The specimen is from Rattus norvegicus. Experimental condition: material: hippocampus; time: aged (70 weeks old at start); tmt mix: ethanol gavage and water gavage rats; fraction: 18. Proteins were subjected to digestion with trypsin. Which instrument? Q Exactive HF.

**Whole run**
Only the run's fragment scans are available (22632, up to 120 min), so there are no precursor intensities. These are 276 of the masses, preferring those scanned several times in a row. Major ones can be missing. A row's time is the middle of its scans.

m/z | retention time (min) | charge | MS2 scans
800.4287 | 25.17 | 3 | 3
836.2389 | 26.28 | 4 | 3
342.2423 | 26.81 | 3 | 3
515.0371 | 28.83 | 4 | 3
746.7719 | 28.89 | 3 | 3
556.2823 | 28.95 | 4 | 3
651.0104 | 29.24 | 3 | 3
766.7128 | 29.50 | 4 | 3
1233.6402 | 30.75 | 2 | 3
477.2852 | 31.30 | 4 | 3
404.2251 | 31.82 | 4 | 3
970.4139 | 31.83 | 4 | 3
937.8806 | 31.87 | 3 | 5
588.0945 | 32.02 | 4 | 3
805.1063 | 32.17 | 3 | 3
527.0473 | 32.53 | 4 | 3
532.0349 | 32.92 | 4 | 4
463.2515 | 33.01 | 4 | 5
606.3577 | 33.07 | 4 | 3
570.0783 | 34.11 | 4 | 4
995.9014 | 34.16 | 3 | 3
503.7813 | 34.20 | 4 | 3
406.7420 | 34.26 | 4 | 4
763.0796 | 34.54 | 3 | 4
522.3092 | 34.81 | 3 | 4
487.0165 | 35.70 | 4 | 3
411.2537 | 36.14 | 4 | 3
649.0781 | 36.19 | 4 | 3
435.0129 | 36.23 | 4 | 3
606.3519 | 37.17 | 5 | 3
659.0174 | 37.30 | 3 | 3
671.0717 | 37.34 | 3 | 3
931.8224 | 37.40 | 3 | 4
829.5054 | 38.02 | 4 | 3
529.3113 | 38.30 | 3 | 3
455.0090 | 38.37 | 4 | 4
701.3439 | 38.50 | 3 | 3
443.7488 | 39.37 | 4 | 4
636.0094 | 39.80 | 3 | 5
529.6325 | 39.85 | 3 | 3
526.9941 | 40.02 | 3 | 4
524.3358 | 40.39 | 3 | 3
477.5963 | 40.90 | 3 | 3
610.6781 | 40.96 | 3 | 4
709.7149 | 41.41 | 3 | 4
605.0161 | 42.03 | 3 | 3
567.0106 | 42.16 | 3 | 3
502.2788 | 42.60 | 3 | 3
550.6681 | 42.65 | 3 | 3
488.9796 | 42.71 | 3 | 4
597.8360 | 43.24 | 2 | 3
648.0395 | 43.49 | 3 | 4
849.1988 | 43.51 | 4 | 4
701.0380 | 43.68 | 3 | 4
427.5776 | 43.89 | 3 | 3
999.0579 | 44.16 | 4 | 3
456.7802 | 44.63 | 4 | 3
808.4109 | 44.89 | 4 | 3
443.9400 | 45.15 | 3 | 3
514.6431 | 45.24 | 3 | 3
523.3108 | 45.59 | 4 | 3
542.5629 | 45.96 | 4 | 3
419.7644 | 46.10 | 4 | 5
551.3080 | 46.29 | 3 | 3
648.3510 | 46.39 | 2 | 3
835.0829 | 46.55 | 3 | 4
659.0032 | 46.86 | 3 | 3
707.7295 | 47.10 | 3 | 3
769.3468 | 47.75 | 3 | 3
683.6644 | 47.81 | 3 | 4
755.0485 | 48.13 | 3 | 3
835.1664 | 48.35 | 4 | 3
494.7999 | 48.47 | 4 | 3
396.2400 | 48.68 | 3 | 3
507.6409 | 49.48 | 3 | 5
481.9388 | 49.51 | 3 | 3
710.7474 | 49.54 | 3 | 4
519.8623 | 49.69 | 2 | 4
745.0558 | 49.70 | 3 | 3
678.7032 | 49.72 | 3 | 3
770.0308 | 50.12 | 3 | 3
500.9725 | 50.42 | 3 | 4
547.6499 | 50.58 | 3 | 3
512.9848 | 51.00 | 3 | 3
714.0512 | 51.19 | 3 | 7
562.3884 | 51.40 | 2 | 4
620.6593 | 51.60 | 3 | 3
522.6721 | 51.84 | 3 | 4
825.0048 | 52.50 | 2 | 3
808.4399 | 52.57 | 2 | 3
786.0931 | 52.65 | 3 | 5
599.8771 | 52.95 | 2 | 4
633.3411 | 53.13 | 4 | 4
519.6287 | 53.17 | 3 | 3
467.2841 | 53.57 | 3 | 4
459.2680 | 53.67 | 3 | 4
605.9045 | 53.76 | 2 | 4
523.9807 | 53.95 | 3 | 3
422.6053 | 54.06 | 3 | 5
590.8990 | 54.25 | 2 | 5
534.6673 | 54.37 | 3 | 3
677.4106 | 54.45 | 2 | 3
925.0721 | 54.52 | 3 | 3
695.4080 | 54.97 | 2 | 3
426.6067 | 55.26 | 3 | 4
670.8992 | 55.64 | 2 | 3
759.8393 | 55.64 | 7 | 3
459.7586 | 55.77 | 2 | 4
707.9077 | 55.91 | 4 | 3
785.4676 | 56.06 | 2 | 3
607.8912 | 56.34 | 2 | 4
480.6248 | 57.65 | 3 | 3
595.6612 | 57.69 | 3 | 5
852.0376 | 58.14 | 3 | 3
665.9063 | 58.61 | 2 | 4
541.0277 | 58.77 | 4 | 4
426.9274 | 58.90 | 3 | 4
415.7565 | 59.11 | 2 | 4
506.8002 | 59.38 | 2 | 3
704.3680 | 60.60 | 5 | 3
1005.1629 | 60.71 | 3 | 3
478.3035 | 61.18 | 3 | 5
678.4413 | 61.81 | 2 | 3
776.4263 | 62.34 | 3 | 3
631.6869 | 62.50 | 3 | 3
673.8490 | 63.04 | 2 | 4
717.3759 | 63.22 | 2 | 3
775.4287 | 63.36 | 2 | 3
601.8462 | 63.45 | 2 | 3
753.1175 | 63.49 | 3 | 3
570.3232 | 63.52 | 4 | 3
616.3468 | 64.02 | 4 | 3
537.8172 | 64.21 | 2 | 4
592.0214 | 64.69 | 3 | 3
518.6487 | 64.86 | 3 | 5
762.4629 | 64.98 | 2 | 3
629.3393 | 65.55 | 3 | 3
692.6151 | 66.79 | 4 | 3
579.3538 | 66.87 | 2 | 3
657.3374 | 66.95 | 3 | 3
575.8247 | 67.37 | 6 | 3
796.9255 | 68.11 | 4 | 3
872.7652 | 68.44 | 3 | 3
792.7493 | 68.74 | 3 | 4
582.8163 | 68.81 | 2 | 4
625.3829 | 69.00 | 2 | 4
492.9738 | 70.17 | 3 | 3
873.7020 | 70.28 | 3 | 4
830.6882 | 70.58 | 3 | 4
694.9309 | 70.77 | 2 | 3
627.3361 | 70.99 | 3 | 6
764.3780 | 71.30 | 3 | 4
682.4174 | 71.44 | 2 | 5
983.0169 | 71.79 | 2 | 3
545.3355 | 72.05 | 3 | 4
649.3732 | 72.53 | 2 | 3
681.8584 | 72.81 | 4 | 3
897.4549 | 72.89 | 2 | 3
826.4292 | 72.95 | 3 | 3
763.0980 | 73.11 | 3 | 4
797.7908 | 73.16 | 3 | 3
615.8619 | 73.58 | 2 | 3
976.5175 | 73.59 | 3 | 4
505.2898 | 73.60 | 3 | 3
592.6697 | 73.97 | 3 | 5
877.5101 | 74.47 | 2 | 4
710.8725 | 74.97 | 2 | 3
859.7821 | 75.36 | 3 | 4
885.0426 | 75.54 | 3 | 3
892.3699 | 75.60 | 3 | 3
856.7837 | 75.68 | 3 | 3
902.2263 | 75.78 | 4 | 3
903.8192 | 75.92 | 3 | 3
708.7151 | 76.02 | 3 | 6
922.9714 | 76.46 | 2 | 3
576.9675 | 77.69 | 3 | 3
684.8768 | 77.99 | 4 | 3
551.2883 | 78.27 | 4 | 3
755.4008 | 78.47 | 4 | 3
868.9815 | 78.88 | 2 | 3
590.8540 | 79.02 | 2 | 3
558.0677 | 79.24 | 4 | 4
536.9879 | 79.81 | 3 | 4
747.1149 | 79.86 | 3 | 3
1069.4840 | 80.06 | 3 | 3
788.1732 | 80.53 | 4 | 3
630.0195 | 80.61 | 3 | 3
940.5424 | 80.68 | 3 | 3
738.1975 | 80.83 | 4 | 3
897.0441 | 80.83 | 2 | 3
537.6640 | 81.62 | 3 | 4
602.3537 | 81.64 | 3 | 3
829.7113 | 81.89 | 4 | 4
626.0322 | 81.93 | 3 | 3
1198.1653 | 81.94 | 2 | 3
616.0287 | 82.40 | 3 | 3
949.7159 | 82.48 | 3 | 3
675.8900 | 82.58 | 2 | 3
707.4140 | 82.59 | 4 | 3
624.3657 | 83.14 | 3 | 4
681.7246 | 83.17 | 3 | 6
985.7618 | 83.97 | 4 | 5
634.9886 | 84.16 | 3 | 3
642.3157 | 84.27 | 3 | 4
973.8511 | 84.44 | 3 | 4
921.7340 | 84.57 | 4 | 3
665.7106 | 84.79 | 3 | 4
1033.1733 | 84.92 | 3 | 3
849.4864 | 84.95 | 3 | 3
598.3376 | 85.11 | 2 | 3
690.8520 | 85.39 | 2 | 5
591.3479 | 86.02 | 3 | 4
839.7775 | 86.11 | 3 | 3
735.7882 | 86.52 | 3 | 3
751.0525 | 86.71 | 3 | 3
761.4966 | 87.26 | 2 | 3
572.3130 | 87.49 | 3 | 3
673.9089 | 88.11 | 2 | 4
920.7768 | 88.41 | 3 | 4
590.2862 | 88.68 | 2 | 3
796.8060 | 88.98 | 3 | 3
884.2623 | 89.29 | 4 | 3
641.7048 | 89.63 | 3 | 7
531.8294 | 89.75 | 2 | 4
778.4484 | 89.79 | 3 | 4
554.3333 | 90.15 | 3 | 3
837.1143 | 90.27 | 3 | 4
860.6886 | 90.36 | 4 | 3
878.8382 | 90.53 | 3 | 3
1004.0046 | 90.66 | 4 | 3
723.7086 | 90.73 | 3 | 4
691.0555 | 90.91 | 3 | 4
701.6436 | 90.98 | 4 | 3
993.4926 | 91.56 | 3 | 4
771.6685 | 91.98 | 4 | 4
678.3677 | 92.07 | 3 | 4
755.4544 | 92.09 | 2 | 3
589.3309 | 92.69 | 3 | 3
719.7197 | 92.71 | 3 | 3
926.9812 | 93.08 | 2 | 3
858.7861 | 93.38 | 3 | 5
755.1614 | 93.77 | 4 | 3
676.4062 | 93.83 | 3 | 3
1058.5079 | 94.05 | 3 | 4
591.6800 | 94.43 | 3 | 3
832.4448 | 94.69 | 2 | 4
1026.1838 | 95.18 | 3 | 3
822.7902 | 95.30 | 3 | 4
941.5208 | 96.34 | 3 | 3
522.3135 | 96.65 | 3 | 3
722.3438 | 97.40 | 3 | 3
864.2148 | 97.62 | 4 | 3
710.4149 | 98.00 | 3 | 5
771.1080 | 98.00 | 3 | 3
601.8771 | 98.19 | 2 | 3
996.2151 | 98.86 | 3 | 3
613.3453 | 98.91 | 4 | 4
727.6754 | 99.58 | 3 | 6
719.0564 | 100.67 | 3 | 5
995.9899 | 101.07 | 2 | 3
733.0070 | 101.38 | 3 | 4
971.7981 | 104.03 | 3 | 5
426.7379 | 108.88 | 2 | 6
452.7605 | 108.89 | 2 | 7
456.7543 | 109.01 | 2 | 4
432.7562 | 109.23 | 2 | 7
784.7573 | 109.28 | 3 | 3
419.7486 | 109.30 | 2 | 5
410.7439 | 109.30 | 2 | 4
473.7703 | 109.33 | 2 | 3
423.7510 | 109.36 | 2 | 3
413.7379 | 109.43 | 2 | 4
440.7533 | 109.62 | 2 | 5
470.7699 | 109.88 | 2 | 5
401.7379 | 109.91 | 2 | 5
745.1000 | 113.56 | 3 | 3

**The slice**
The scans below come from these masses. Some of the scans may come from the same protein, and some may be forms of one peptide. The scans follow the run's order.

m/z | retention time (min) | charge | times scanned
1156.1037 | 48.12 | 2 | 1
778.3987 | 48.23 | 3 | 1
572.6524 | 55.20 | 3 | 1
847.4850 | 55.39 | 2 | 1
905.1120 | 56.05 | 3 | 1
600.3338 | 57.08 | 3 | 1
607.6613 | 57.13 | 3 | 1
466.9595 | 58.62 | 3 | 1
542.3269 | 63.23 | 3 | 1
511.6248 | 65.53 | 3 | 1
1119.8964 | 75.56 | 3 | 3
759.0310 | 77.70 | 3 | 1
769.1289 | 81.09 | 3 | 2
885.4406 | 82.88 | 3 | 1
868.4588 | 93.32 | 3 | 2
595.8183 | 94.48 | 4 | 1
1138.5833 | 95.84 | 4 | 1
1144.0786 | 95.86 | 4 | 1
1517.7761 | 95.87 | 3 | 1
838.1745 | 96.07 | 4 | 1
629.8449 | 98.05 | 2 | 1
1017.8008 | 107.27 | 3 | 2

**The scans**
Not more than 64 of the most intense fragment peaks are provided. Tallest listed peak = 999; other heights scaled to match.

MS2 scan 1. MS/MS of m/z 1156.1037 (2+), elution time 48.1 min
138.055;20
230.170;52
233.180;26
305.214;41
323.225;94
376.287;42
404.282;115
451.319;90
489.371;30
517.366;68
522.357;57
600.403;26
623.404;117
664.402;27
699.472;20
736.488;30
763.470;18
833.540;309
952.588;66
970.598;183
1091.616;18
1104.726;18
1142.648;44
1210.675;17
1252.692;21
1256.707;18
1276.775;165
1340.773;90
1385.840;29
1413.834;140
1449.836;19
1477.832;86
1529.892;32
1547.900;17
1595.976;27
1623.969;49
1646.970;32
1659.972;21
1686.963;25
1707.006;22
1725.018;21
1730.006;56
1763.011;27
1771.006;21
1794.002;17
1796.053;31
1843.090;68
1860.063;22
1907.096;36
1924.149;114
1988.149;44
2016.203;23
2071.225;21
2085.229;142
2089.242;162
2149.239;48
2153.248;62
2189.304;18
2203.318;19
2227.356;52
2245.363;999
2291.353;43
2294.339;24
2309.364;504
Putative IDs:
* (+304.21)-EQQHFLQDC(+57.02)QELK(+304.21) | 60%
Annotation: 451.319 -> y1; 305.214 -> intact tag

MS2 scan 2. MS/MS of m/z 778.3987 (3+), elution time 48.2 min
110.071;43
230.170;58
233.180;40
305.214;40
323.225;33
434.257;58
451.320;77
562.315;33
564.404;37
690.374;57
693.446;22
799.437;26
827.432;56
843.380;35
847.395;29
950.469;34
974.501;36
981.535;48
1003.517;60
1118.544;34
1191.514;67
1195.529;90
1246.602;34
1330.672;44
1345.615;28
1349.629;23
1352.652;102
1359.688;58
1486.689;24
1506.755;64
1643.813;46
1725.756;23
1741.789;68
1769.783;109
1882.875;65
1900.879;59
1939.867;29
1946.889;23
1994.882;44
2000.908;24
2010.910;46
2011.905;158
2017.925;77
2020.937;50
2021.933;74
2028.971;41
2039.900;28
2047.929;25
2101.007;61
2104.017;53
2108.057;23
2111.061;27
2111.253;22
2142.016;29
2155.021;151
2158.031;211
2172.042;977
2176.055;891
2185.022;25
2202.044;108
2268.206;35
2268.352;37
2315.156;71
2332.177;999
Putative IDs:
* (+304.21)-EQQHFLQDC(+57.02)QELK(+304.21) with a sodium ion in place of a proton (+21.982 Da); the site is not settled | 90%
Annotation: 1769.783 -> b11; 1352.652 -> b8; 451.320 -> y1; 1741.789 -> a11; 1882.875 -> b12; 1506.755 -> y9; 1359.688 -> y8; 434.257 -> b1; 690.374 -> b3; 827.432 -> b4; 981.535 -> y5; 1643.813 -> y10; 110.071 -> imm H; 305.214 -> intact tag; 564.404 -> y2; 974.501 -> b5; 1118.544 -> y6; 1246.602 -> y7; 950.469 -> y12++; 562.315 -> b2; 799.437 -> a4; 693.446 -> y3

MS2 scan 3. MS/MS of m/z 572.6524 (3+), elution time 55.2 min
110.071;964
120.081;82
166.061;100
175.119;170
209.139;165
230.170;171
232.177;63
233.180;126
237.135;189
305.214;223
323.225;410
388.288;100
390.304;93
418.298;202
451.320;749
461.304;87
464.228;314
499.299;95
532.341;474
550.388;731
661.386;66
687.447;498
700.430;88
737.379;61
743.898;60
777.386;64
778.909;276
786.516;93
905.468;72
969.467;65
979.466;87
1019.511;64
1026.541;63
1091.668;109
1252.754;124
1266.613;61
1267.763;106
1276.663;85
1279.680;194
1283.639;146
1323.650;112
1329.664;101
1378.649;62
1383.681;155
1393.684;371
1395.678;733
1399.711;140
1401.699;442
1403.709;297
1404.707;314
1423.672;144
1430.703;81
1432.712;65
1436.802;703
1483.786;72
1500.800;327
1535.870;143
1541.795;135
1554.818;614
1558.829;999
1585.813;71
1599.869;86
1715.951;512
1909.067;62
Putative IDs: unassigned

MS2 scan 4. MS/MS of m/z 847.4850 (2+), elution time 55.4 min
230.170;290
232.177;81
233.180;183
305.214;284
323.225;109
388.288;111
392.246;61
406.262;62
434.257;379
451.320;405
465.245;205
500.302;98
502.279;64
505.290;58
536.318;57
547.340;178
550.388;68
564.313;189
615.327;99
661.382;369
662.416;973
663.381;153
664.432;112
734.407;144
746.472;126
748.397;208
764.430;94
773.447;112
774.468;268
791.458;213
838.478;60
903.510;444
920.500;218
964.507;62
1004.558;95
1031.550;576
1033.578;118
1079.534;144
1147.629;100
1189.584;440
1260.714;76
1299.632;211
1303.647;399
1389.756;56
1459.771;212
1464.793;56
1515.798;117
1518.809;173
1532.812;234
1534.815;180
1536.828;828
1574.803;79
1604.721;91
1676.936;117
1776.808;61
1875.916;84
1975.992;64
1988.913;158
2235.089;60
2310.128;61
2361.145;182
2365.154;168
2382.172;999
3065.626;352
Putative IDs:
* (+304.21)-ELNIEEPNK(+304.21) | 99%
Annotation: 662.416 -> y3; 903.510 -> b5; 451.320 -> y1; 434.257 -> b1; 661.382 -> b3; 305.214 -> intact tag; 774.468 -> b4; 920.500 -> y5; 791.458 -> y4; 547.340 -> b2; 746.472 -> a4; 1033.578 -> y6; 773.447 -> y4-H2O; 1147.629 -> y7; 1260.714 -> y8; 406.262 -> a1; 838.478 -> precursor-H2O++

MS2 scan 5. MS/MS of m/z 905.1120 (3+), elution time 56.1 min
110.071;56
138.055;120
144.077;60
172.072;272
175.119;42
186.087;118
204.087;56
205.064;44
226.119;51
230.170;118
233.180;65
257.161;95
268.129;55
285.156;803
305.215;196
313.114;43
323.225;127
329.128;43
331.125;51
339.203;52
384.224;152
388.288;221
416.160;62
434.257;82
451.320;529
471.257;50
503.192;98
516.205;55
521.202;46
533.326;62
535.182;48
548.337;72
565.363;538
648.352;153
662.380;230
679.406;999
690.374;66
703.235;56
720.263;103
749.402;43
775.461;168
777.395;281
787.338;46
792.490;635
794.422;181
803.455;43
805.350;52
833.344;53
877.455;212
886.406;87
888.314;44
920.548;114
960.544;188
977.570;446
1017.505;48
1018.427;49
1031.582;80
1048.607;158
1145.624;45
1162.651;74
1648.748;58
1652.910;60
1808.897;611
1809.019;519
Putative IDs:
* NGLVSSC(+57.02)SVIGM(+15.99)TNDNAGQLNNK(+304.21) | 99%
Annotation: 679.406 -> y3; 285.156 -> b3; 792.490 -> y4; 565.363 -> y2; 451.320 -> y1; 977.570 -> y6; 172.072 -> b2; 662.380 -> y3-NH3; 305.215 -> intact tag; 960.544 -> y6-NH3; 775.461 -> y4-NH3; 1048.607 -> y7; 384.224 -> b4; 186.087 -> internal-NA; 920.548 -> y5; 257.161 -> a3; 886.406 -> b9-H2O; 1031.582 -> y7-NH3; 1162.651 -> y8; 548.337 -> y2-NH3; 144.077 -> a2; 268.129 -> b3-NH3; 805.350 -> b8; 331.125 -> internal-TND; 471.257 -> b5; 1017.505 -> b10; 787.338 -> b8-H2O; 1145.624 -> y8-NH3; 205.064 -> internal-GM(+15.99); 313.114 -> internal-TND-H2O

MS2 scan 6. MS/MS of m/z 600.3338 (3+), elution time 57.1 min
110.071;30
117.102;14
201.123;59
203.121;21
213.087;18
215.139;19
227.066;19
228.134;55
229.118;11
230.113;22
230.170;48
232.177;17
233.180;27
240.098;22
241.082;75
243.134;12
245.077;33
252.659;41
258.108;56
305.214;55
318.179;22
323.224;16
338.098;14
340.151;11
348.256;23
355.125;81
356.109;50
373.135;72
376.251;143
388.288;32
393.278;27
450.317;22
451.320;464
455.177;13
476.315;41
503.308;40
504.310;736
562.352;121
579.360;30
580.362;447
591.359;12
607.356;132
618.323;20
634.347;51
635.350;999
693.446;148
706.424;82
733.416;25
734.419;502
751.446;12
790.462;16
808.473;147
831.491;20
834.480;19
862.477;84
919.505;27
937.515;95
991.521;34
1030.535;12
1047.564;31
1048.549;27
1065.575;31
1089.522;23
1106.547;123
Putative IDs:
* (+304.21)-AQMVQEDLEK(+304.21) | 99%
Annotation: 635.350 -> b3; 504.310 -> b2; 734.419 -> b4; 451.320 -> y1; 580.362 -> y2; 693.446 -> y3; 808.473 -> y4; 376.251 -> b1; 607.356 -> a3; 1106.547 -> b7; 562.352 -> y2-H2O; 937.515 -> y5; 862.477 -> b5; 706.424 -> a4; 355.125 -> internal-QED-H2O; 373.135 -> internal-QED; 201.123 -> internal-DL-CO; 258.108 -> internal-QE; 305.214 -> intact tag; 228.134 -> internal-VQ; 476.315 -> a2; 991.521 -> b6; 245.077 -> internal-ED; 1047.564 -> y6-H2O; 1065.575 -> y6; 1048.549 -> y6-NH3; 919.505 -> y5-H2O; 1089.522 -> b7-NH3; 348.256 -> a1; 240.098 -> internal-QE-H2O; 230.113 -> internal-QE-CO; 618.323 -> b3-NH3; 227.066 -> internal-ED-H2O; 215.139 -> internal-LE-CO; 834.480 -> a5; 790.462 -> y4-H2O; 243.134 -> internal-LE; 229.118 -> internal-DL

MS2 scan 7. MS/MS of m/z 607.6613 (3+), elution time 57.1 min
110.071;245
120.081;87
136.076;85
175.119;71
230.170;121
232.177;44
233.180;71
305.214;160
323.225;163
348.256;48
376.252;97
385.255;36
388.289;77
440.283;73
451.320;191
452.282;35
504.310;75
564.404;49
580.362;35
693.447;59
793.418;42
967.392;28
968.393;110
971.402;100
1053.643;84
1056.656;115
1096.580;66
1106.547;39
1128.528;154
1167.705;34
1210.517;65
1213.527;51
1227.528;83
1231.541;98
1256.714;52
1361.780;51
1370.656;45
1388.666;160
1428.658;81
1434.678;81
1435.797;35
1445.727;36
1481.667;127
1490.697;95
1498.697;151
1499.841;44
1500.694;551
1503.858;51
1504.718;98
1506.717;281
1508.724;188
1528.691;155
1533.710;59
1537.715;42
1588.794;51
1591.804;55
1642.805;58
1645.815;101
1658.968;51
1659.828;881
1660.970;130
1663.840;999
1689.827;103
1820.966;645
Putative IDs:
* (+304.21)-AQMVQEDLEK(+304.21) and a sodium ion in place of a proton (+21.982 Da), position not fixed by the fragments | 40%
Annotation: 1820.966 -> precursor; 451.320 -> y1; 305.214 -> intact tag; 1128.528 -> b7; 376.252 -> b1; 504.310 -> b2; 693.447 -> y3; 348.256 -> a1; 1370.656 -> b9; 1445.727 -> y9; 580.362 -> y2

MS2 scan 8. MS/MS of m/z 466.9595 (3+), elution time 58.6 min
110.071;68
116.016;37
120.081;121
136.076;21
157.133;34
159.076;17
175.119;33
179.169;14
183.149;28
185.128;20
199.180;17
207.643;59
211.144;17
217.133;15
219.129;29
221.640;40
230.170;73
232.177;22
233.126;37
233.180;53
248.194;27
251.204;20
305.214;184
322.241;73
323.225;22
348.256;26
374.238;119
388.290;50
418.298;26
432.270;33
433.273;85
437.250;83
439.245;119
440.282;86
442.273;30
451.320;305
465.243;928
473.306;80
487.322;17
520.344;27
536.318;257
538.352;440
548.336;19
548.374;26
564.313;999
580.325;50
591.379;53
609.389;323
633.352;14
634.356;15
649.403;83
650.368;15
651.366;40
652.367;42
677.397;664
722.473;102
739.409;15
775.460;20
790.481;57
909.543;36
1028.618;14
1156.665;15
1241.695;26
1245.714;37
Putative IDs:
* (+304.21)-C(+57.02)VLLASK(+304.21) | 99%
Annotation: 564.313 -> b2; 465.243 -> b1; 677.397 -> b3; 538.352 -> y2; 609.389 -> y3; 451.320 -> y1; 536.318 -> a2; 305.214 -> intact tag; 722.473 -> y4; 649.403 -> a3; 437.250 -> a1; 790.481 -> b4; 591.379 -> y3-H2O; 157.133 -> internal-LA-CO; 520.344 -> y2-H2O; 185.128 -> internal-LA; 159.076 -> internal-AS

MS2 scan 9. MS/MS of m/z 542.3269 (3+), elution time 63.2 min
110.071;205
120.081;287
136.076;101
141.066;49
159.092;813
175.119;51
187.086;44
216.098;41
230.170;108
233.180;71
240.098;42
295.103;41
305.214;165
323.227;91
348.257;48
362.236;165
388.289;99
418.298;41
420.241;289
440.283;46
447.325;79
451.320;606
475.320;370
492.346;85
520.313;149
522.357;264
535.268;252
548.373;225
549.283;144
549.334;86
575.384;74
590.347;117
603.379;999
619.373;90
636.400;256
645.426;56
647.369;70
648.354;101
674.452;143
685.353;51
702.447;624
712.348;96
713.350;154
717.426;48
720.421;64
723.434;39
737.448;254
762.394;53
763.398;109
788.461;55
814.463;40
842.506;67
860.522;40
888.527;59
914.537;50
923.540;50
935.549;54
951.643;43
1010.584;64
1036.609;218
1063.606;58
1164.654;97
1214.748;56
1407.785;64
Putative IDs:
* (+304.21)-GIQVWTNAK(+304.21) | 99%
Annotation: 603.379 -> b3; 159.092 -> imm W; 702.447 -> b4; 451.320 -> y1; 475.320 -> b2; 522.357 -> y2; 636.400 -> y3; 737.448 -> y4; 305.214 -> intact tag; 362.236 -> b1; 674.452 -> a4; 619.373 -> y3-NH3; 447.325 -> a2; 575.384 -> a3; 720.421 -> y4-NH3; 888.527 -> b5; 216.098 -> internal-TN

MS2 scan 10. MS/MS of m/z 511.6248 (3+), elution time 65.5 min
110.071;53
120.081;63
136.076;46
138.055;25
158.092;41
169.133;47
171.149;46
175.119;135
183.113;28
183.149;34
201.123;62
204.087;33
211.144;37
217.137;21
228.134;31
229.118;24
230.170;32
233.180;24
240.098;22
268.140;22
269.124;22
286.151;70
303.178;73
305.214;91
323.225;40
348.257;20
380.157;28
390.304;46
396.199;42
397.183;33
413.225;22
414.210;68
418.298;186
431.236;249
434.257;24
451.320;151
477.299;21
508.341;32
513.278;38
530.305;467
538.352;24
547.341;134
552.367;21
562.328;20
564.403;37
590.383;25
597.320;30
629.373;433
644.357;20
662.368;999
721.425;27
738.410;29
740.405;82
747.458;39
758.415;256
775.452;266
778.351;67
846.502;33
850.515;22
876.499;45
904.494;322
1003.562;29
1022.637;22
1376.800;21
Putative IDs:
* (+304.21)-LEDLEVVQQR | 99%
Annotation: 662.368 -> b3; 530.305 -> y4; 629.373 -> y5; 904.494 -> b5; 775.452 -> b4; 758.415 -> y6; 431.236 -> y3; 418.298 -> b1; 175.119 -> y1; 547.341 -> b2; 305.214 -> intact tag; 740.405 -> y6-H2O; 303.178 -> y2; 286.151 -> y2-NH3; 414.210 -> y3-NH3; 201.123 -> internal-DL-CO; 390.304 -> a1; 876.499 -> a5; 158.092 -> y1-NH3; 747.458 -> a4; 513.278 -> y4-NH3; 228.134 -> internal-VQ; 1003.562 -> b6; 229.118 -> internal-DL; 413.225 -> y3-H2O; 644.357 -> b3-H2O

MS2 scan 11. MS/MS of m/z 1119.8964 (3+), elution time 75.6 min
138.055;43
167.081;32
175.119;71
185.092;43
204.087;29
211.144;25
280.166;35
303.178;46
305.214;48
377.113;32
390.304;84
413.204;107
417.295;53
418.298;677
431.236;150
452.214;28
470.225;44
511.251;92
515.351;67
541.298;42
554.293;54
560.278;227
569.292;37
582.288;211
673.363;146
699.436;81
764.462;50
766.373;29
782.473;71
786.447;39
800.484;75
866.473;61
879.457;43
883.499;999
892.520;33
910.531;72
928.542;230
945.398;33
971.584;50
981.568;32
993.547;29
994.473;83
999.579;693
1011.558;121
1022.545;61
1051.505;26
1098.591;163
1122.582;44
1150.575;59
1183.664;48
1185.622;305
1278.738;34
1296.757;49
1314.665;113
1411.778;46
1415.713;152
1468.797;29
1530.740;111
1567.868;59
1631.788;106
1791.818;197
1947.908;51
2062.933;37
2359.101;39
Putative IDs:
* (+304.21)-LPPSTQAPSINGVC(+57.02)TDTESSQPLLEQQR | 99%
Annotation: 883.499 -> y7; 999.579 -> b7; 418.298 -> b1; 1185.622 -> y10; 928.542 -> b6; 560.278 -> y4; 582.288 -> internal-PPSTQA; 1791.818 -> y15; 1098.591 -> y9; 1415.713 -> y12; 431.236 -> y3; 673.363 -> y5; 1011.558 -> y8; 1314.665 -> y11; 1530.740 -> y13; 1631.788 -> y14; 511.251 -> internal-PPSTQ; 390.304 -> a1; 699.436 -> b4; 800.484 -> b5; 910.531 -> b6-H2O; 175.119 -> y1; 782.473 -> b5-H2O; 515.351 -> b2; 866.473 -> y7-NH3; 1947.908 -> y17; 971.584 -> a7; 1296.757 -> b10; 1183.664 -> b9; 305.214 -> intact tag; 303.178 -> y2; 185.092 -> internal-PS; 2359.101 -> y21; 786.447 -> y6; 1278.738 -> b10-H2O; 167.081 -> internal-PS-H2O; 981.568 -> b7-H2O; 377.113 -> internal-C(+57.02)TD; 993.547 -> y8-H2O; 211.144 -> internal-PL

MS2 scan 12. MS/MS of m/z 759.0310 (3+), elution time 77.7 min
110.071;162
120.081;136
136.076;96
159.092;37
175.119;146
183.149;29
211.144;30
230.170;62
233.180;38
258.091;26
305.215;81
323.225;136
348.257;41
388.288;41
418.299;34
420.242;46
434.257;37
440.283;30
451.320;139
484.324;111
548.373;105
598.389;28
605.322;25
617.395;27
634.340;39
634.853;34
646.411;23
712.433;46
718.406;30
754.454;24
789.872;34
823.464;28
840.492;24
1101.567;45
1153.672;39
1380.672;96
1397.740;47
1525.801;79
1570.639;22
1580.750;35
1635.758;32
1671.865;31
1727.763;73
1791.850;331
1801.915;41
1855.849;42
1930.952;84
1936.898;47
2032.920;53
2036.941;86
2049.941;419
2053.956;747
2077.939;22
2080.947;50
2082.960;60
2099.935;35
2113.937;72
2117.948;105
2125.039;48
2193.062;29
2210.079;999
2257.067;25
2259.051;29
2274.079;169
Putative IDs:
* (+304.21)-DAGM(+15.99)AEAWLC(+57.02)SQEPLVR + a sodium ion in place of a proton (+21.982 Da) (site open) | 30%
Annotation: 1791.850 -> y16-CH4SO; 175.119 -> y1; 484.324 -> y4; 305.215 -> intact tag; 1727.763 -> b13-CH4SO; 2082.960 -> b16-H2O; 420.242 -> b1; 1101.567 -> y9; 1855.849 -> y16; 159.092 -> imm W; 1580.750 -> y13

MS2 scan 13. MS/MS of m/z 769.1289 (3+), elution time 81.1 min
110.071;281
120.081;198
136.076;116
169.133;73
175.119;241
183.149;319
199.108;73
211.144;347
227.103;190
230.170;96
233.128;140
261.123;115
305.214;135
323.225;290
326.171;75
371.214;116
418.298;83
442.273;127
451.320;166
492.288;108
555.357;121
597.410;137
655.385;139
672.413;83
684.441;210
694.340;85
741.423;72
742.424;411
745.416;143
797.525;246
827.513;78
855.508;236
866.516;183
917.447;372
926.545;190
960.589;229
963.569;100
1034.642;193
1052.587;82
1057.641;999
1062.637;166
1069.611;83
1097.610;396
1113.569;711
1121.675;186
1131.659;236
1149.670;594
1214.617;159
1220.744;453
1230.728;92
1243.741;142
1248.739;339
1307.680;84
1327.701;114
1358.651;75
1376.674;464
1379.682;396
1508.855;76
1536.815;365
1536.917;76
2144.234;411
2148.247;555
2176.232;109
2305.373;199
Putative IDs:
* (+304.21)-RPNPPPVSVPYLSPLVLR | 99%
Annotation: 1057.641 -> y9; 1149.670 -> b8; 1220.744 -> a9; 1248.739 -> b9; 797.525 -> y7; 175.119 -> y1; 1131.659 -> b8-H2O; 960.589 -> y8; 684.441 -> y6; 2305.373 -> precursor; 1034.642 -> a7; 1121.675 -> a8; 866.516 -> b5; 1062.637 -> b7; 1243.741 -> y11; 655.385 -> b3-NH3; 597.410 -> y5; 305.214 -> intact tag; 136.076 -> imm Y; 963.569 -> b6; 1230.728 -> b9-H2O; 672.413 -> b3; 1508.855 -> b11; 1536.917 -> y14

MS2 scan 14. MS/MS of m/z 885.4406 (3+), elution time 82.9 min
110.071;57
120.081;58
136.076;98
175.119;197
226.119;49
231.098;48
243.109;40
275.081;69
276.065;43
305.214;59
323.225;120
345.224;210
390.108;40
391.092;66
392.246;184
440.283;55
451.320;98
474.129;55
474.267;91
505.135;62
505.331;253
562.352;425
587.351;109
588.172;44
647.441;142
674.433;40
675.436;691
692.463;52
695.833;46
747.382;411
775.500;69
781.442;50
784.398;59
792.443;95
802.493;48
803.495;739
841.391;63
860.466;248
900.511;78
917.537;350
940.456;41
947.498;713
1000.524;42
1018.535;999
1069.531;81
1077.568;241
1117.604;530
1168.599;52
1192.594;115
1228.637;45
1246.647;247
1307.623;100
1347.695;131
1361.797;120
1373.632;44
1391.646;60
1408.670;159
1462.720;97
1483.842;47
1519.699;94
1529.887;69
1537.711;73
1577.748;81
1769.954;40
Putative IDs:
* (+304.21)-SIGLQNC(+57.02)DDTEVASLC(+57.02)LEGIR | 99%
Annotation: 1018.535 -> y9; 803.495 -> b5; 947.498 -> y8; 675.436 -> b4; 1117.604 -> y10; 562.352 -> b3; 747.382 -> y6; 917.537 -> b6; 505.331 -> b2; 860.466 -> y7; 1246.647 -> y11; 1077.568 -> b7; 345.224 -> y3; 175.119 -> y1; 392.246 -> b1; 1408.670 -> b10; 647.441 -> a4; 1347.695 -> y12; 1192.594 -> b8; 587.351 -> y5; 1307.623 -> b9; 1462.720 -> y13; 1519.699 -> b11-H2O; 474.267 -> y4; 1577.748 -> y14; 900.511 -> b6-NH3; 1537.711 -> b11; 275.081 -> internal-NC(+57.02); 775.500 -> a5; 391.092 -> internal-C(+57.02)DD; 505.135 -> internal-NC(+57.02)DD; 1391.646 -> b10-NH3; 305.214 -> intact tag; 231.098 -> internal-TE; 1228.637 -> y11-H2O; 276.065 -> internal-C(+57.02)D; 1000.524 -> y9-H2O; 390.108 -> internal-NC(+57.02)D; 243.109 -> internal-QN

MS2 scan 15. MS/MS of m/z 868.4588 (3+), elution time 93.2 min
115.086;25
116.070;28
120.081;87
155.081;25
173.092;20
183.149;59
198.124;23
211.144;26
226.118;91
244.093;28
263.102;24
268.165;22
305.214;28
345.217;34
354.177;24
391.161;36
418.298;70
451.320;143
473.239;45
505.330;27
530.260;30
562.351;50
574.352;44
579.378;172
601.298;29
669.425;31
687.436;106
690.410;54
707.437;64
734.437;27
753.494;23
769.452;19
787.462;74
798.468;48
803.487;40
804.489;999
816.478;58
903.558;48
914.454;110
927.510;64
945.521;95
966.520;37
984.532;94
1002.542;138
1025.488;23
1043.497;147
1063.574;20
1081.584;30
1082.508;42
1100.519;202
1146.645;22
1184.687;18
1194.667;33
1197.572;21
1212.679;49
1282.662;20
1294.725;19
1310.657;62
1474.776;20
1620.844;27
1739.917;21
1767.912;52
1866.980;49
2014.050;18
Putative IDs:
* (+304.21)-LSS(+79.97)IEEGPLFDQVPQQK(+304.21) | 98%
Annotation: 804.489 -> y4; 1100.519 -> b7; 579.378 -> y2; 1043.497 -> b6; 451.320 -> y1; 1002.542 -> b7-H3PO4; 914.454 -> b5; 687.436 -> b4-H3PO4; 945.521 -> b6-H3PO4; 226.118 -> internal-PQ; 120.081 -> imm F; 787.462 -> y4-NH3; 418.298 -> b1; 707.437 -> y3; 1310.657 -> b9; 183.149 -> internal-PL-CO; 816.478 -> b5-H3PO4; 690.410 -> y3-NH3; 562.351 -> y2-NH3; 1212.679 -> b9-H3PO4; 903.558 -> y5; 473.239 -> internal-PLFD; 574.352 -> b3-H3PO4; 1082.508 -> b7-H2O; 966.520 -> y14++; 391.161 -> internal-FDQ; 601.298 -> internal-PLFDQ; 244.093 -> internal-DQ; 305.214 -> intact tag; 505.330 -> b2; 211.144 -> internal-PL; 155.081 -> internal-GP; 263.102 -> internal-FD; 354.177 -> internal-PQQ; 1025.488 -> b6-H2O; 198.124 -> internal-PQ-CO; 1146.645 -> y7; 268.165 -> internal-GPL; 1197.572 -> b8; 1282.662 -> a9; 1474.776 -> b11-H3PO4

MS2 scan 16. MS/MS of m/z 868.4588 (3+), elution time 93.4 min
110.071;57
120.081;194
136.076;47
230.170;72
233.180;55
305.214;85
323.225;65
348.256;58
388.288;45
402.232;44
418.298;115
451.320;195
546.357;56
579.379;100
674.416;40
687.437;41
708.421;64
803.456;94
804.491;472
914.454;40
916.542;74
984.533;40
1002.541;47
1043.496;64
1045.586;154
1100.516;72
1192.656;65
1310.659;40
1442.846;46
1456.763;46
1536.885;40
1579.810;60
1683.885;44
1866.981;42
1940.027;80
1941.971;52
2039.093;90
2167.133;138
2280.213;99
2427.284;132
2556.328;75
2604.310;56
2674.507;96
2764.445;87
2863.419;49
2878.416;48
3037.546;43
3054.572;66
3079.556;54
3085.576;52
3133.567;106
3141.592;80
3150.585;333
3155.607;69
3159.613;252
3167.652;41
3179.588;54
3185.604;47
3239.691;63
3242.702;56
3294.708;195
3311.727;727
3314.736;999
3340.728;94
The same precursor as scan 15 and at about the same time. Shared peaks include scan 15's b1, b5, b6, b7, b9, y1, y2 and y4.
Putative IDs:
* (+304.21)-LSS(+79.97)IEEGPLFDQVPQQK(+304.21) | 55%
* (+304.21)-LS(+79.97)SIEEGPLFDQVPQQK(+304.21) | 40%
Annotation for the first candidate: 804.491 -> y4; 451.320 -> y1; 120.081 -> imm F; 418.298 -> b1; 579.379 -> y2; 305.214 -> intact tag; 1100.516 -> b7; 1043.496 -> b6; 1002.541 -> b7-H3PO4; 687.437 -> b4-H3PO4; 914.454 -> b5; 1310.659 -> b9

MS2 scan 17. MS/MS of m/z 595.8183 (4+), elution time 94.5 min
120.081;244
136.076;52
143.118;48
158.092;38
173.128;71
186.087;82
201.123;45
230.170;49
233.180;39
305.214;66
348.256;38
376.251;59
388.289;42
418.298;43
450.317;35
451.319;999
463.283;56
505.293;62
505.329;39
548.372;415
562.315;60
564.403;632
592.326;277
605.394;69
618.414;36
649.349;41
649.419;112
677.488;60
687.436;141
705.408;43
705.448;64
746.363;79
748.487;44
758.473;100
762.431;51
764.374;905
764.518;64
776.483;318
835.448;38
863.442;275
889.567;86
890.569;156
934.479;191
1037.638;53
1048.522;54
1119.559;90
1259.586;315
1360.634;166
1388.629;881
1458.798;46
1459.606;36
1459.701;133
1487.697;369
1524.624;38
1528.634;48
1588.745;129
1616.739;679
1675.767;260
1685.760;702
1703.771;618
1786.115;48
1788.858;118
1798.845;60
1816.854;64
Putative IDs:
* (+304.21)-SAELGC(+57.02)TVDEVESLIK(+304.21) with a sodium ion in place of a proton (+21.982 Da); the site is not settled | 90%
Annotation: 451.319 -> y1; 1388.629 -> b10; 1685.760 -> b13-H2O; 1616.739 -> b12; 564.403 -> y2; 1703.771 -> b13; 1487.697 -> b11; 1259.586 -> b9; 592.326 -> b3; 1675.767 -> a13; 1360.634 -> a10; 1459.701 -> a11; 1588.745 -> a12; 1788.858 -> a14; 173.128 -> internal-TV-CO; 305.214 -> intact tag; 1816.854 -> b14; 764.518 -> y4; 677.488 -> y3; 1798.845 -> b14-H2O; 463.283 -> b2; 762.431 -> b5; 1458.798 -> y10; 201.123 -> internal-TV; 705.408 -> b4

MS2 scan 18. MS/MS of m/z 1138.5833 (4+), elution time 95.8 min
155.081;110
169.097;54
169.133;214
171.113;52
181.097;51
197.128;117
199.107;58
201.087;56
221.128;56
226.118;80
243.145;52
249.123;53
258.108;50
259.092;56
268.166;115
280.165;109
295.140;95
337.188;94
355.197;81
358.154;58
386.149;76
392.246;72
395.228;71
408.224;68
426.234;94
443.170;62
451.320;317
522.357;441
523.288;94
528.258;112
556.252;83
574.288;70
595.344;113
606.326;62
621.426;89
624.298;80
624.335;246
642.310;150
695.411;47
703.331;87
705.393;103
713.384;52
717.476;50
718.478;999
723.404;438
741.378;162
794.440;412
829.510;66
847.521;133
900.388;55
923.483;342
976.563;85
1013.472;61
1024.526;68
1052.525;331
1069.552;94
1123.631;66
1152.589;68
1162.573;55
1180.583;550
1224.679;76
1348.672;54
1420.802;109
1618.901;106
Putative IDs:
* (+304.21)-SMTVAEEQPAGC(+57.02)GLSAGELPGLSASEVPTPVTFEEPVAK(+304.21) | 99%
Annotation: 718.478 -> y4; 1180.583 -> b8; 522.357 -> y2; 723.404 -> b4; 794.440 -> b5; 923.483 -> b6; 1052.525 -> b7; 451.320 -> y1; 624.335 -> b3; 169.133 -> internal-VP-CO; 847.521 -> y5; 197.128 -> internal-VP; 268.166 -> internal-LPG; 155.081 -> internal-PG; 1420.802 -> y10; 1618.901 -> y12; 705.393 -> b4-H2O; 426.234 -> internal-PGLSA; 523.288 -> b2; 621.426 -> y3; 703.331 -> internal-PVTFEE; 976.563 -> y6; 556.252 -> internal-PAGC(+57.02)GL; 355.197 -> internal-PGLS; 226.118 -> internal-QP; 386.149 -> internal-PAGC(+57.02); 1224.679 -> y8; 392.246 -> b1; 395.228 -> internal-VPTP; 574.288 -> internal-PVTFE; 1024.526 -> a7; 1152.589 -> a8; 829.510 -> y5-H2O; 1123.631 -> y7; 443.170 -> internal-PAGC(+57.02)G; 606.326 -> b3-H2O; 199.107 -> internal-PT; 201.087 -> internal-AE; 221.128 -> internal-TF-CO; 259.092 -> internal-EE; 1162.573 -> b8-H2O; 1348.672 -> b10; 169.097 -> internal-PA; 249.123 -> internal-TF; 171.113 -> internal-VA; 181.097 -> internal-PT-H2O; 258.108 -> internal-EQ; 695.411 -> a4

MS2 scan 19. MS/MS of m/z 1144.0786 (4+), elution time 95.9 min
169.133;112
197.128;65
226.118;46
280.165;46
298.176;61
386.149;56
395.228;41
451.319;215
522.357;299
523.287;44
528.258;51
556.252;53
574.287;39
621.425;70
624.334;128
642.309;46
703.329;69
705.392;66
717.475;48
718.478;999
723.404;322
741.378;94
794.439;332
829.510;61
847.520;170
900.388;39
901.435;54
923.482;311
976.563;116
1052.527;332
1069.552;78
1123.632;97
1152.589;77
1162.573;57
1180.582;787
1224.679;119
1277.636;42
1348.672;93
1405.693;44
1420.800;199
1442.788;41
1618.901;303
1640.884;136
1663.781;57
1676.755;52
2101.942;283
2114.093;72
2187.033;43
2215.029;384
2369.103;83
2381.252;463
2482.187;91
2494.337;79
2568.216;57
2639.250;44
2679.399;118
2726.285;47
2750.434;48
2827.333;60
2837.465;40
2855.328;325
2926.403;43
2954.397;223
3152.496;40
Against scan 18, the neutral mass is about 21.98 Da heavier. The peaks in common include scan 18's y3, y4, y5, y6, y7, y8, y10 and y12.
Putative IDs:
* (+304.21)-SMTVAEEQPAGC(+57.02)GLSAGELPGLSASEVPTPVTFEEPVAK(+304.21) plus a sodium ion in place of a proton (+21.982 Da), site not determined | 90%
Annotation: 718.478 -> y4; 1180.582 -> b8; 2381.252 -> y20; 1052.527 -> b7; 794.439 -> b5; 723.404 -> b4; 923.482 -> b6; 1618.901 -> y12; 522.357 -> y2; 451.319 -> y1; 1420.800 -> y10; 847.520 -> y5; 624.334 -> b3; 1224.679 -> y8; 976.563 -> y6; 169.133 -> internal-VP-CO; 1123.632 -> y7; 1348.672 -> b10; 2494.337 -> y21; 1152.589 -> a8; 2114.093 -> y17; 621.425 -> y3; 703.329 -> internal-PVTFEE; 705.392 -> b4-H2O; 197.128 -> internal-VP; 298.176 -> internal-VPT; 829.510 -> y5-H2O; 1162.573 -> b8-H2O; 386.149 -> internal-PAGC(+57.02); 556.252 -> internal-PAGC(+57.02)GL; 280.165 -> internal-VPT-H2O; 226.118 -> internal-QP; 523.287 -> b2; 1405.693 -> b11; 1277.636 -> b9; 395.228 -> internal-VPTP; 574.287 -> internal-PVTFE

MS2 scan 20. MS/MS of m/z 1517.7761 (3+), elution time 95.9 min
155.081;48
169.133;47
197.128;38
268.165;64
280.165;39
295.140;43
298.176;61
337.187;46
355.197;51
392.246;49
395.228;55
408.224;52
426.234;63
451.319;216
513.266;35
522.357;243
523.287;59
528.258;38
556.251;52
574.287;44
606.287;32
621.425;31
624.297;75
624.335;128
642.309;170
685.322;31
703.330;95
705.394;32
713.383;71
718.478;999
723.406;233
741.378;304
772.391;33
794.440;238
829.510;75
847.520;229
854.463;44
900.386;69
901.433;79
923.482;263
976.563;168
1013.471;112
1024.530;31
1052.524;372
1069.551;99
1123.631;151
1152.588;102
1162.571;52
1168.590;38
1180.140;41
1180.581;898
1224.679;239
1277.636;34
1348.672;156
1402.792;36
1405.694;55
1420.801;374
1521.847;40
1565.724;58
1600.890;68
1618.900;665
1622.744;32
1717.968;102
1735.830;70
The same neutral mass as scan 18, in a different charge state and at about the same time. Recurring here: scan 18's y3, y4, y5, y6, y7, y8, y10 and y12.
Putative IDs:
* (+304.21)-SMTVAEEQPAGC(+57.02)GLSAGELPGLSASEVPTPVTFEEPVAK(+304.21) | 99%
Annotation: 718.478 -> y4; 1180.581 -> b8; 1618.900 -> y12; 1420.801 -> y10; 1052.524 -> b7; 923.482 -> b6; 522.357 -> y2; 1224.679 -> y8; 794.440 -> b5; 723.406 -> b4; 847.520 -> y5; 451.319 -> y1; 976.563 -> y6; 1348.672 -> b10; 1123.631 -> y7; 624.335 -> b3; 1152.588 -> a8; 1717.968 -> y13; 703.330 -> internal-PVTFEE; 829.510 -> y5-H2O; 1735.830 -> b14; 1600.890 -> y12-H2O; 268.165 -> internal-LPG; 426.234 -> internal-PGLSA; 298.176 -> internal-VPT; 523.287 -> b2; 1565.724 -> b12; 395.228 -> internal-VPTP; 1405.694 -> b11; 1162.571 -> b8-H2O; 556.251 -> internal-PAGC(+57.02)GL; 355.197 -> internal-PGLS; 392.246 -> b1; 155.081 -> internal-PG; 169.133 -> internal-VP-CO; 574.287 -> internal-PVTFE; 1180.140 -> y20++; 1521.847 -> y11; 280.165 -> internal-VPT-H2O; 197.128 -> internal-VP; 1402.792 -> y10-H2O; 513.266 -> internal-PGLSAS; 1277.636 -> b9; 1622.744 -> b13; 705.394 -> b4-H2O; 621.425 -> y3; 1024.530 -> a7

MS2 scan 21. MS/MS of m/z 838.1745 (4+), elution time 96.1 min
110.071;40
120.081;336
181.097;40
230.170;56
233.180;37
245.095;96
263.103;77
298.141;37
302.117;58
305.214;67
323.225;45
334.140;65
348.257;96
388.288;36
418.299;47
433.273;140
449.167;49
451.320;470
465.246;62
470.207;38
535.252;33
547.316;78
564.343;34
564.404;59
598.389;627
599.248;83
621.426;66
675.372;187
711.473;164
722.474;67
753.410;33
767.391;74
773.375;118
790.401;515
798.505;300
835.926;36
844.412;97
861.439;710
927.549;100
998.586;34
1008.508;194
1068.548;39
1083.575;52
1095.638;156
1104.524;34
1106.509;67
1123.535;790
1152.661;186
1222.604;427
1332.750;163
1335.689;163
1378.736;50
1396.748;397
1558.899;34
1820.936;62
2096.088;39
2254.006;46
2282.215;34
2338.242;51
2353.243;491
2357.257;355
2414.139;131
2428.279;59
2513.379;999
Putative IDs:
* (+304.21)-QNQDAFDVIITDSSDPM(+15.99)GPAESLFK(+304.21) | 99%
Annotation: 1123.535 -> b7; 861.439 -> b5; 598.389 -> y2; 790.401 -> b4; 451.320 -> y1; 1222.604 -> b8; 1396.748 -> y10; 120.081 -> imm F; 798.505 -> y4; 1008.508 -> b6; 675.372 -> b3; 1152.661 -> y8; 711.473 -> y3; 1332.750 -> y10-CH4SO; 1335.689 -> b9; 1095.638 -> y7; 433.273 -> b1; 773.375 -> b4-NH3; 927.549 -> y5; 844.412 -> b5-NH3; 245.095 -> internal-PM(+15.99); 599.248 -> internal-PM(+15.99)GPAE; 547.316 -> b2; 263.103 -> internal-FD; 1106.509 -> b7-NH3; 305.214 -> intact tag; 334.140 -> internal-DAF; 302.117 -> internal-PM(+15.99)G; 1378.736 -> y10-H2O; 449.167 -> internal-DAFD; 470.207 -> internal-PM(+15.99)GPA; 298.141 -> internal-PAE; 998.586 -> y6

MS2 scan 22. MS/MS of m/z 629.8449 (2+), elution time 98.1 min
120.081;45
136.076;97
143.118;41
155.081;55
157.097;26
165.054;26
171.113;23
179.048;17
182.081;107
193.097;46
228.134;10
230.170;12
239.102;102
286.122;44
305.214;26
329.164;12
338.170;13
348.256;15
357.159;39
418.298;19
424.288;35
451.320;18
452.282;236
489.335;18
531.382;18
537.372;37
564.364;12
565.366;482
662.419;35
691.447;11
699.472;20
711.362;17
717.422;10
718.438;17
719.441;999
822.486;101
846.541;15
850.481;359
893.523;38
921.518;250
Putative IDs:
* (+304.21)-FLPGMAVGY | 99%
Annotation: 719.441 -> b4; 565.366 -> b2; 850.481 -> b5; 921.518 -> b6; 452.282 -> b1; 182.081 -> y1; 239.102 -> y2; 822.486 -> a5; 136.076 -> imm Y; 155.081 -> internal-PG; 120.081 -> imm F; 286.122 -> internal-PGM; 143.118 -> internal-AV-CO; 357.159 -> internal-PGMA; 893.523 -> a6; 537.372 -> a2; 424.288 -> a1; 662.419 -> b3; 305.214 -> intact tag; 157.097 -> internal-VG; 171.113 -> internal-AV; 338.170 -> y3; 691.447 -> a4; 228.134 -> internal-AVG

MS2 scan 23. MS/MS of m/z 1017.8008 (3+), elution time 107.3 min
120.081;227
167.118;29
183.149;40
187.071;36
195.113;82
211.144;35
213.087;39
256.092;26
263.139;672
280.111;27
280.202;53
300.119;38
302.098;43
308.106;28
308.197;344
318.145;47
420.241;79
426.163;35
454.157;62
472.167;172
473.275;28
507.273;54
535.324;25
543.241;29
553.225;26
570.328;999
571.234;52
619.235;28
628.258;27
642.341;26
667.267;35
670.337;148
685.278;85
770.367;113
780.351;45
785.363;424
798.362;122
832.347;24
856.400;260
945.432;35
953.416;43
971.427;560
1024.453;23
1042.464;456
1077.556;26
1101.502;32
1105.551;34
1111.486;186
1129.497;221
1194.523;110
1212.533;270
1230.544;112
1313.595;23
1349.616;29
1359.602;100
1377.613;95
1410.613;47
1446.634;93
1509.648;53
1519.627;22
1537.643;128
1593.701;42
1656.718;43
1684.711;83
Putative IDs:
* (+304.21)-DSYDADASTFC(+57.02)FPDSGDVGGLPPLPF | 99%
Annotation: 570.328 -> y5; 263.139 -> y2; 971.427 -> b6; 1042.464 -> b7; 785.363 -> b4; 308.197 -> internal-LPP; 1212.533 -> b9-H2O; 856.400 -> b5; 120.081 -> imm F; 1129.497 -> b8; 1111.486 -> b8-H2O; 472.167 -> internal-PDSGD; 670.337 -> b3; 1537.643 -> b11; 1230.544 -> b9; 1359.602 -> b10-H2O; 1377.613 -> b10; 1684.711 -> b12; 195.113 -> internal-PP; 420.241 -> b1; 507.273 -> b2; 1509.648 -> a11; 571.234 -> internal-PDSGDV; 302.098 -> internal-DAD; 1656.718 -> a12; 953.416 -> b6-H2O; 183.149 -> internal-LP-CO; 213.087 -> internal-PD; 300.119 -> internal-PDS; 187.071 -> internal-DA; 211.144 -> internal-LP; 1101.502 -> a8; 1349.616 -> a10; 167.118 -> internal-PP-CO; 473.275 -> y4; 308.106 -> internal-FC(+57.02); 280.111 -> internal-FC(+57.02)-CO; 642.341 -> a3; 1024.453 -> b7-H2O; 1519.627 -> b11-H2O

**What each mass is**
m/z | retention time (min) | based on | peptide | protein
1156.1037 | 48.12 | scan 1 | (+304.21)-EQQHFLQDC(+57.02)QELK(+304.21) (uncertain) | Sptbn2, if the peptide is right
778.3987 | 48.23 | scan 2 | (+304.21)-EQQHFLQDC(+57.02)QELK(+304.21) with a sodium ion in place of a proton (+21.982 Da) (unlocalised) | Sptbn2
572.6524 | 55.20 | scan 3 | unlabelled | -
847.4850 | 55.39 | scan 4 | (+304.21)-ELNIEEPNK(+304.21) | Map4
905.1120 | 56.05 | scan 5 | NGLVSSC(+57.02)SVIGM(+15.99)TNDNAGQLNNK(+304.21) | Map4
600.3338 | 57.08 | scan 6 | (+304.21)-AQMVQEDLEK(+304.21) | Msn
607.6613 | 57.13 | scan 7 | (+304.21)-AQMVQEDLEK(+304.21) plus a sodium ion in place of a proton (+21.982 Da), site not determined (only a guess) | Msn, if the peptide is right
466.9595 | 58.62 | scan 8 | (+304.21)-C(+57.02)VLLASK(+304.21) | Cask
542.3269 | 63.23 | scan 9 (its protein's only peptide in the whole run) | (+304.21)-GIQVWTNAK(+304.21) | Snx4 (rests on one peptide)
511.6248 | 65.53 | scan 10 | (+304.21)-LEDLEVVQQR | Sptbn2
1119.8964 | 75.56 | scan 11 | (+304.21)-LPPSTQAPSINGVC(+57.02)TDTESSQPLLEQQR | Sptbn2
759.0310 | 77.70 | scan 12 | (+304.21)-DAGM(+15.99)AEAWLC(+57.02)SQEPLVR + a sodium ion in place of a proton (+21.982 Da) (site open) (only a guess) | Sptbn2, if the peptide is right
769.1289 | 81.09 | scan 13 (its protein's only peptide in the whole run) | (+304.21)-RPNPPPVSVPYLSPLVLR | Dennd4c (rests on one peptide)
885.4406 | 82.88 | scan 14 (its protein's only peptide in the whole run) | (+304.21)-SIGLQNC(+57.02)DDTEVASLC(+57.02)LEGIR | Arfgef2 (rests on one peptide)
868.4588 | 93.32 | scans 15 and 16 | (+304.21)-LSS(+79.97)IEEGPLFDQVPQQK(+304.21) | Map4
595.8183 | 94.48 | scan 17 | (+304.21)-SAELGC(+57.02)TVDEVESLIK(+304.21), carrying a sodium ion in place of a proton (+21.982 Da) at an undetermined site | Sptbn2
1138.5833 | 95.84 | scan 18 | (+304.21)-SMTVAEEQPAGC(+57.02)GLSAGELPGLSASEVPTPVTFEEPVAK(+304.21) | Map4
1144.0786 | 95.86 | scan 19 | (+304.21)-SMTVAEEQPAGC(+57.02)GLSAGELPGLSASEVPTPVTFEEPVAK(+304.21) plus a sodium ion in place of a proton (+21.982 Da), site not determined | Map4
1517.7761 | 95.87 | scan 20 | (+304.21)-SMTVAEEQPAGC(+57.02)GLSAGELPGLSASEVPTPVTFEEPVAK(+304.21) | Map4
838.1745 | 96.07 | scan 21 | (+304.21)-QNQDAFDVIITDSSDPM(+15.99)GPAESLFK(+304.21) | Srm
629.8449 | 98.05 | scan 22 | (+304.21)-FLPGMAVGY | Srm
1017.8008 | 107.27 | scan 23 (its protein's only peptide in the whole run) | (+304.21)-DSYDADASTFC(+57.02)FPDSGDVGGLPPLPF | Ccm2 (rests on one peptide)

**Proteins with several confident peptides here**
- Scans 2, 10, 11 and 17: 4 peptides of Spectrin beta chain, non-erythrocytic 2 (Sptbn2, Q9QWN8). These scans cover residues 884-893, 1279-1291, 2038-2053 and 2130-2157 of its 2388 residues. Scans 1 and 12 may belong here too.
- Scans 4, 5, 15, 16, 18, 19 and 20: 4 peptides of Microtubule-associated protein (Map4, A0A8I5ZRQ1). These scans cover residues 91-99, 208-230, 280-296 and 358-396 of its 904 residues.
- Scans 21 and 22: 2 peptides of Spermidine synthase (Srm, M0RCX8). These scans cover residues 136-144 and 162-186 of its 321 residues.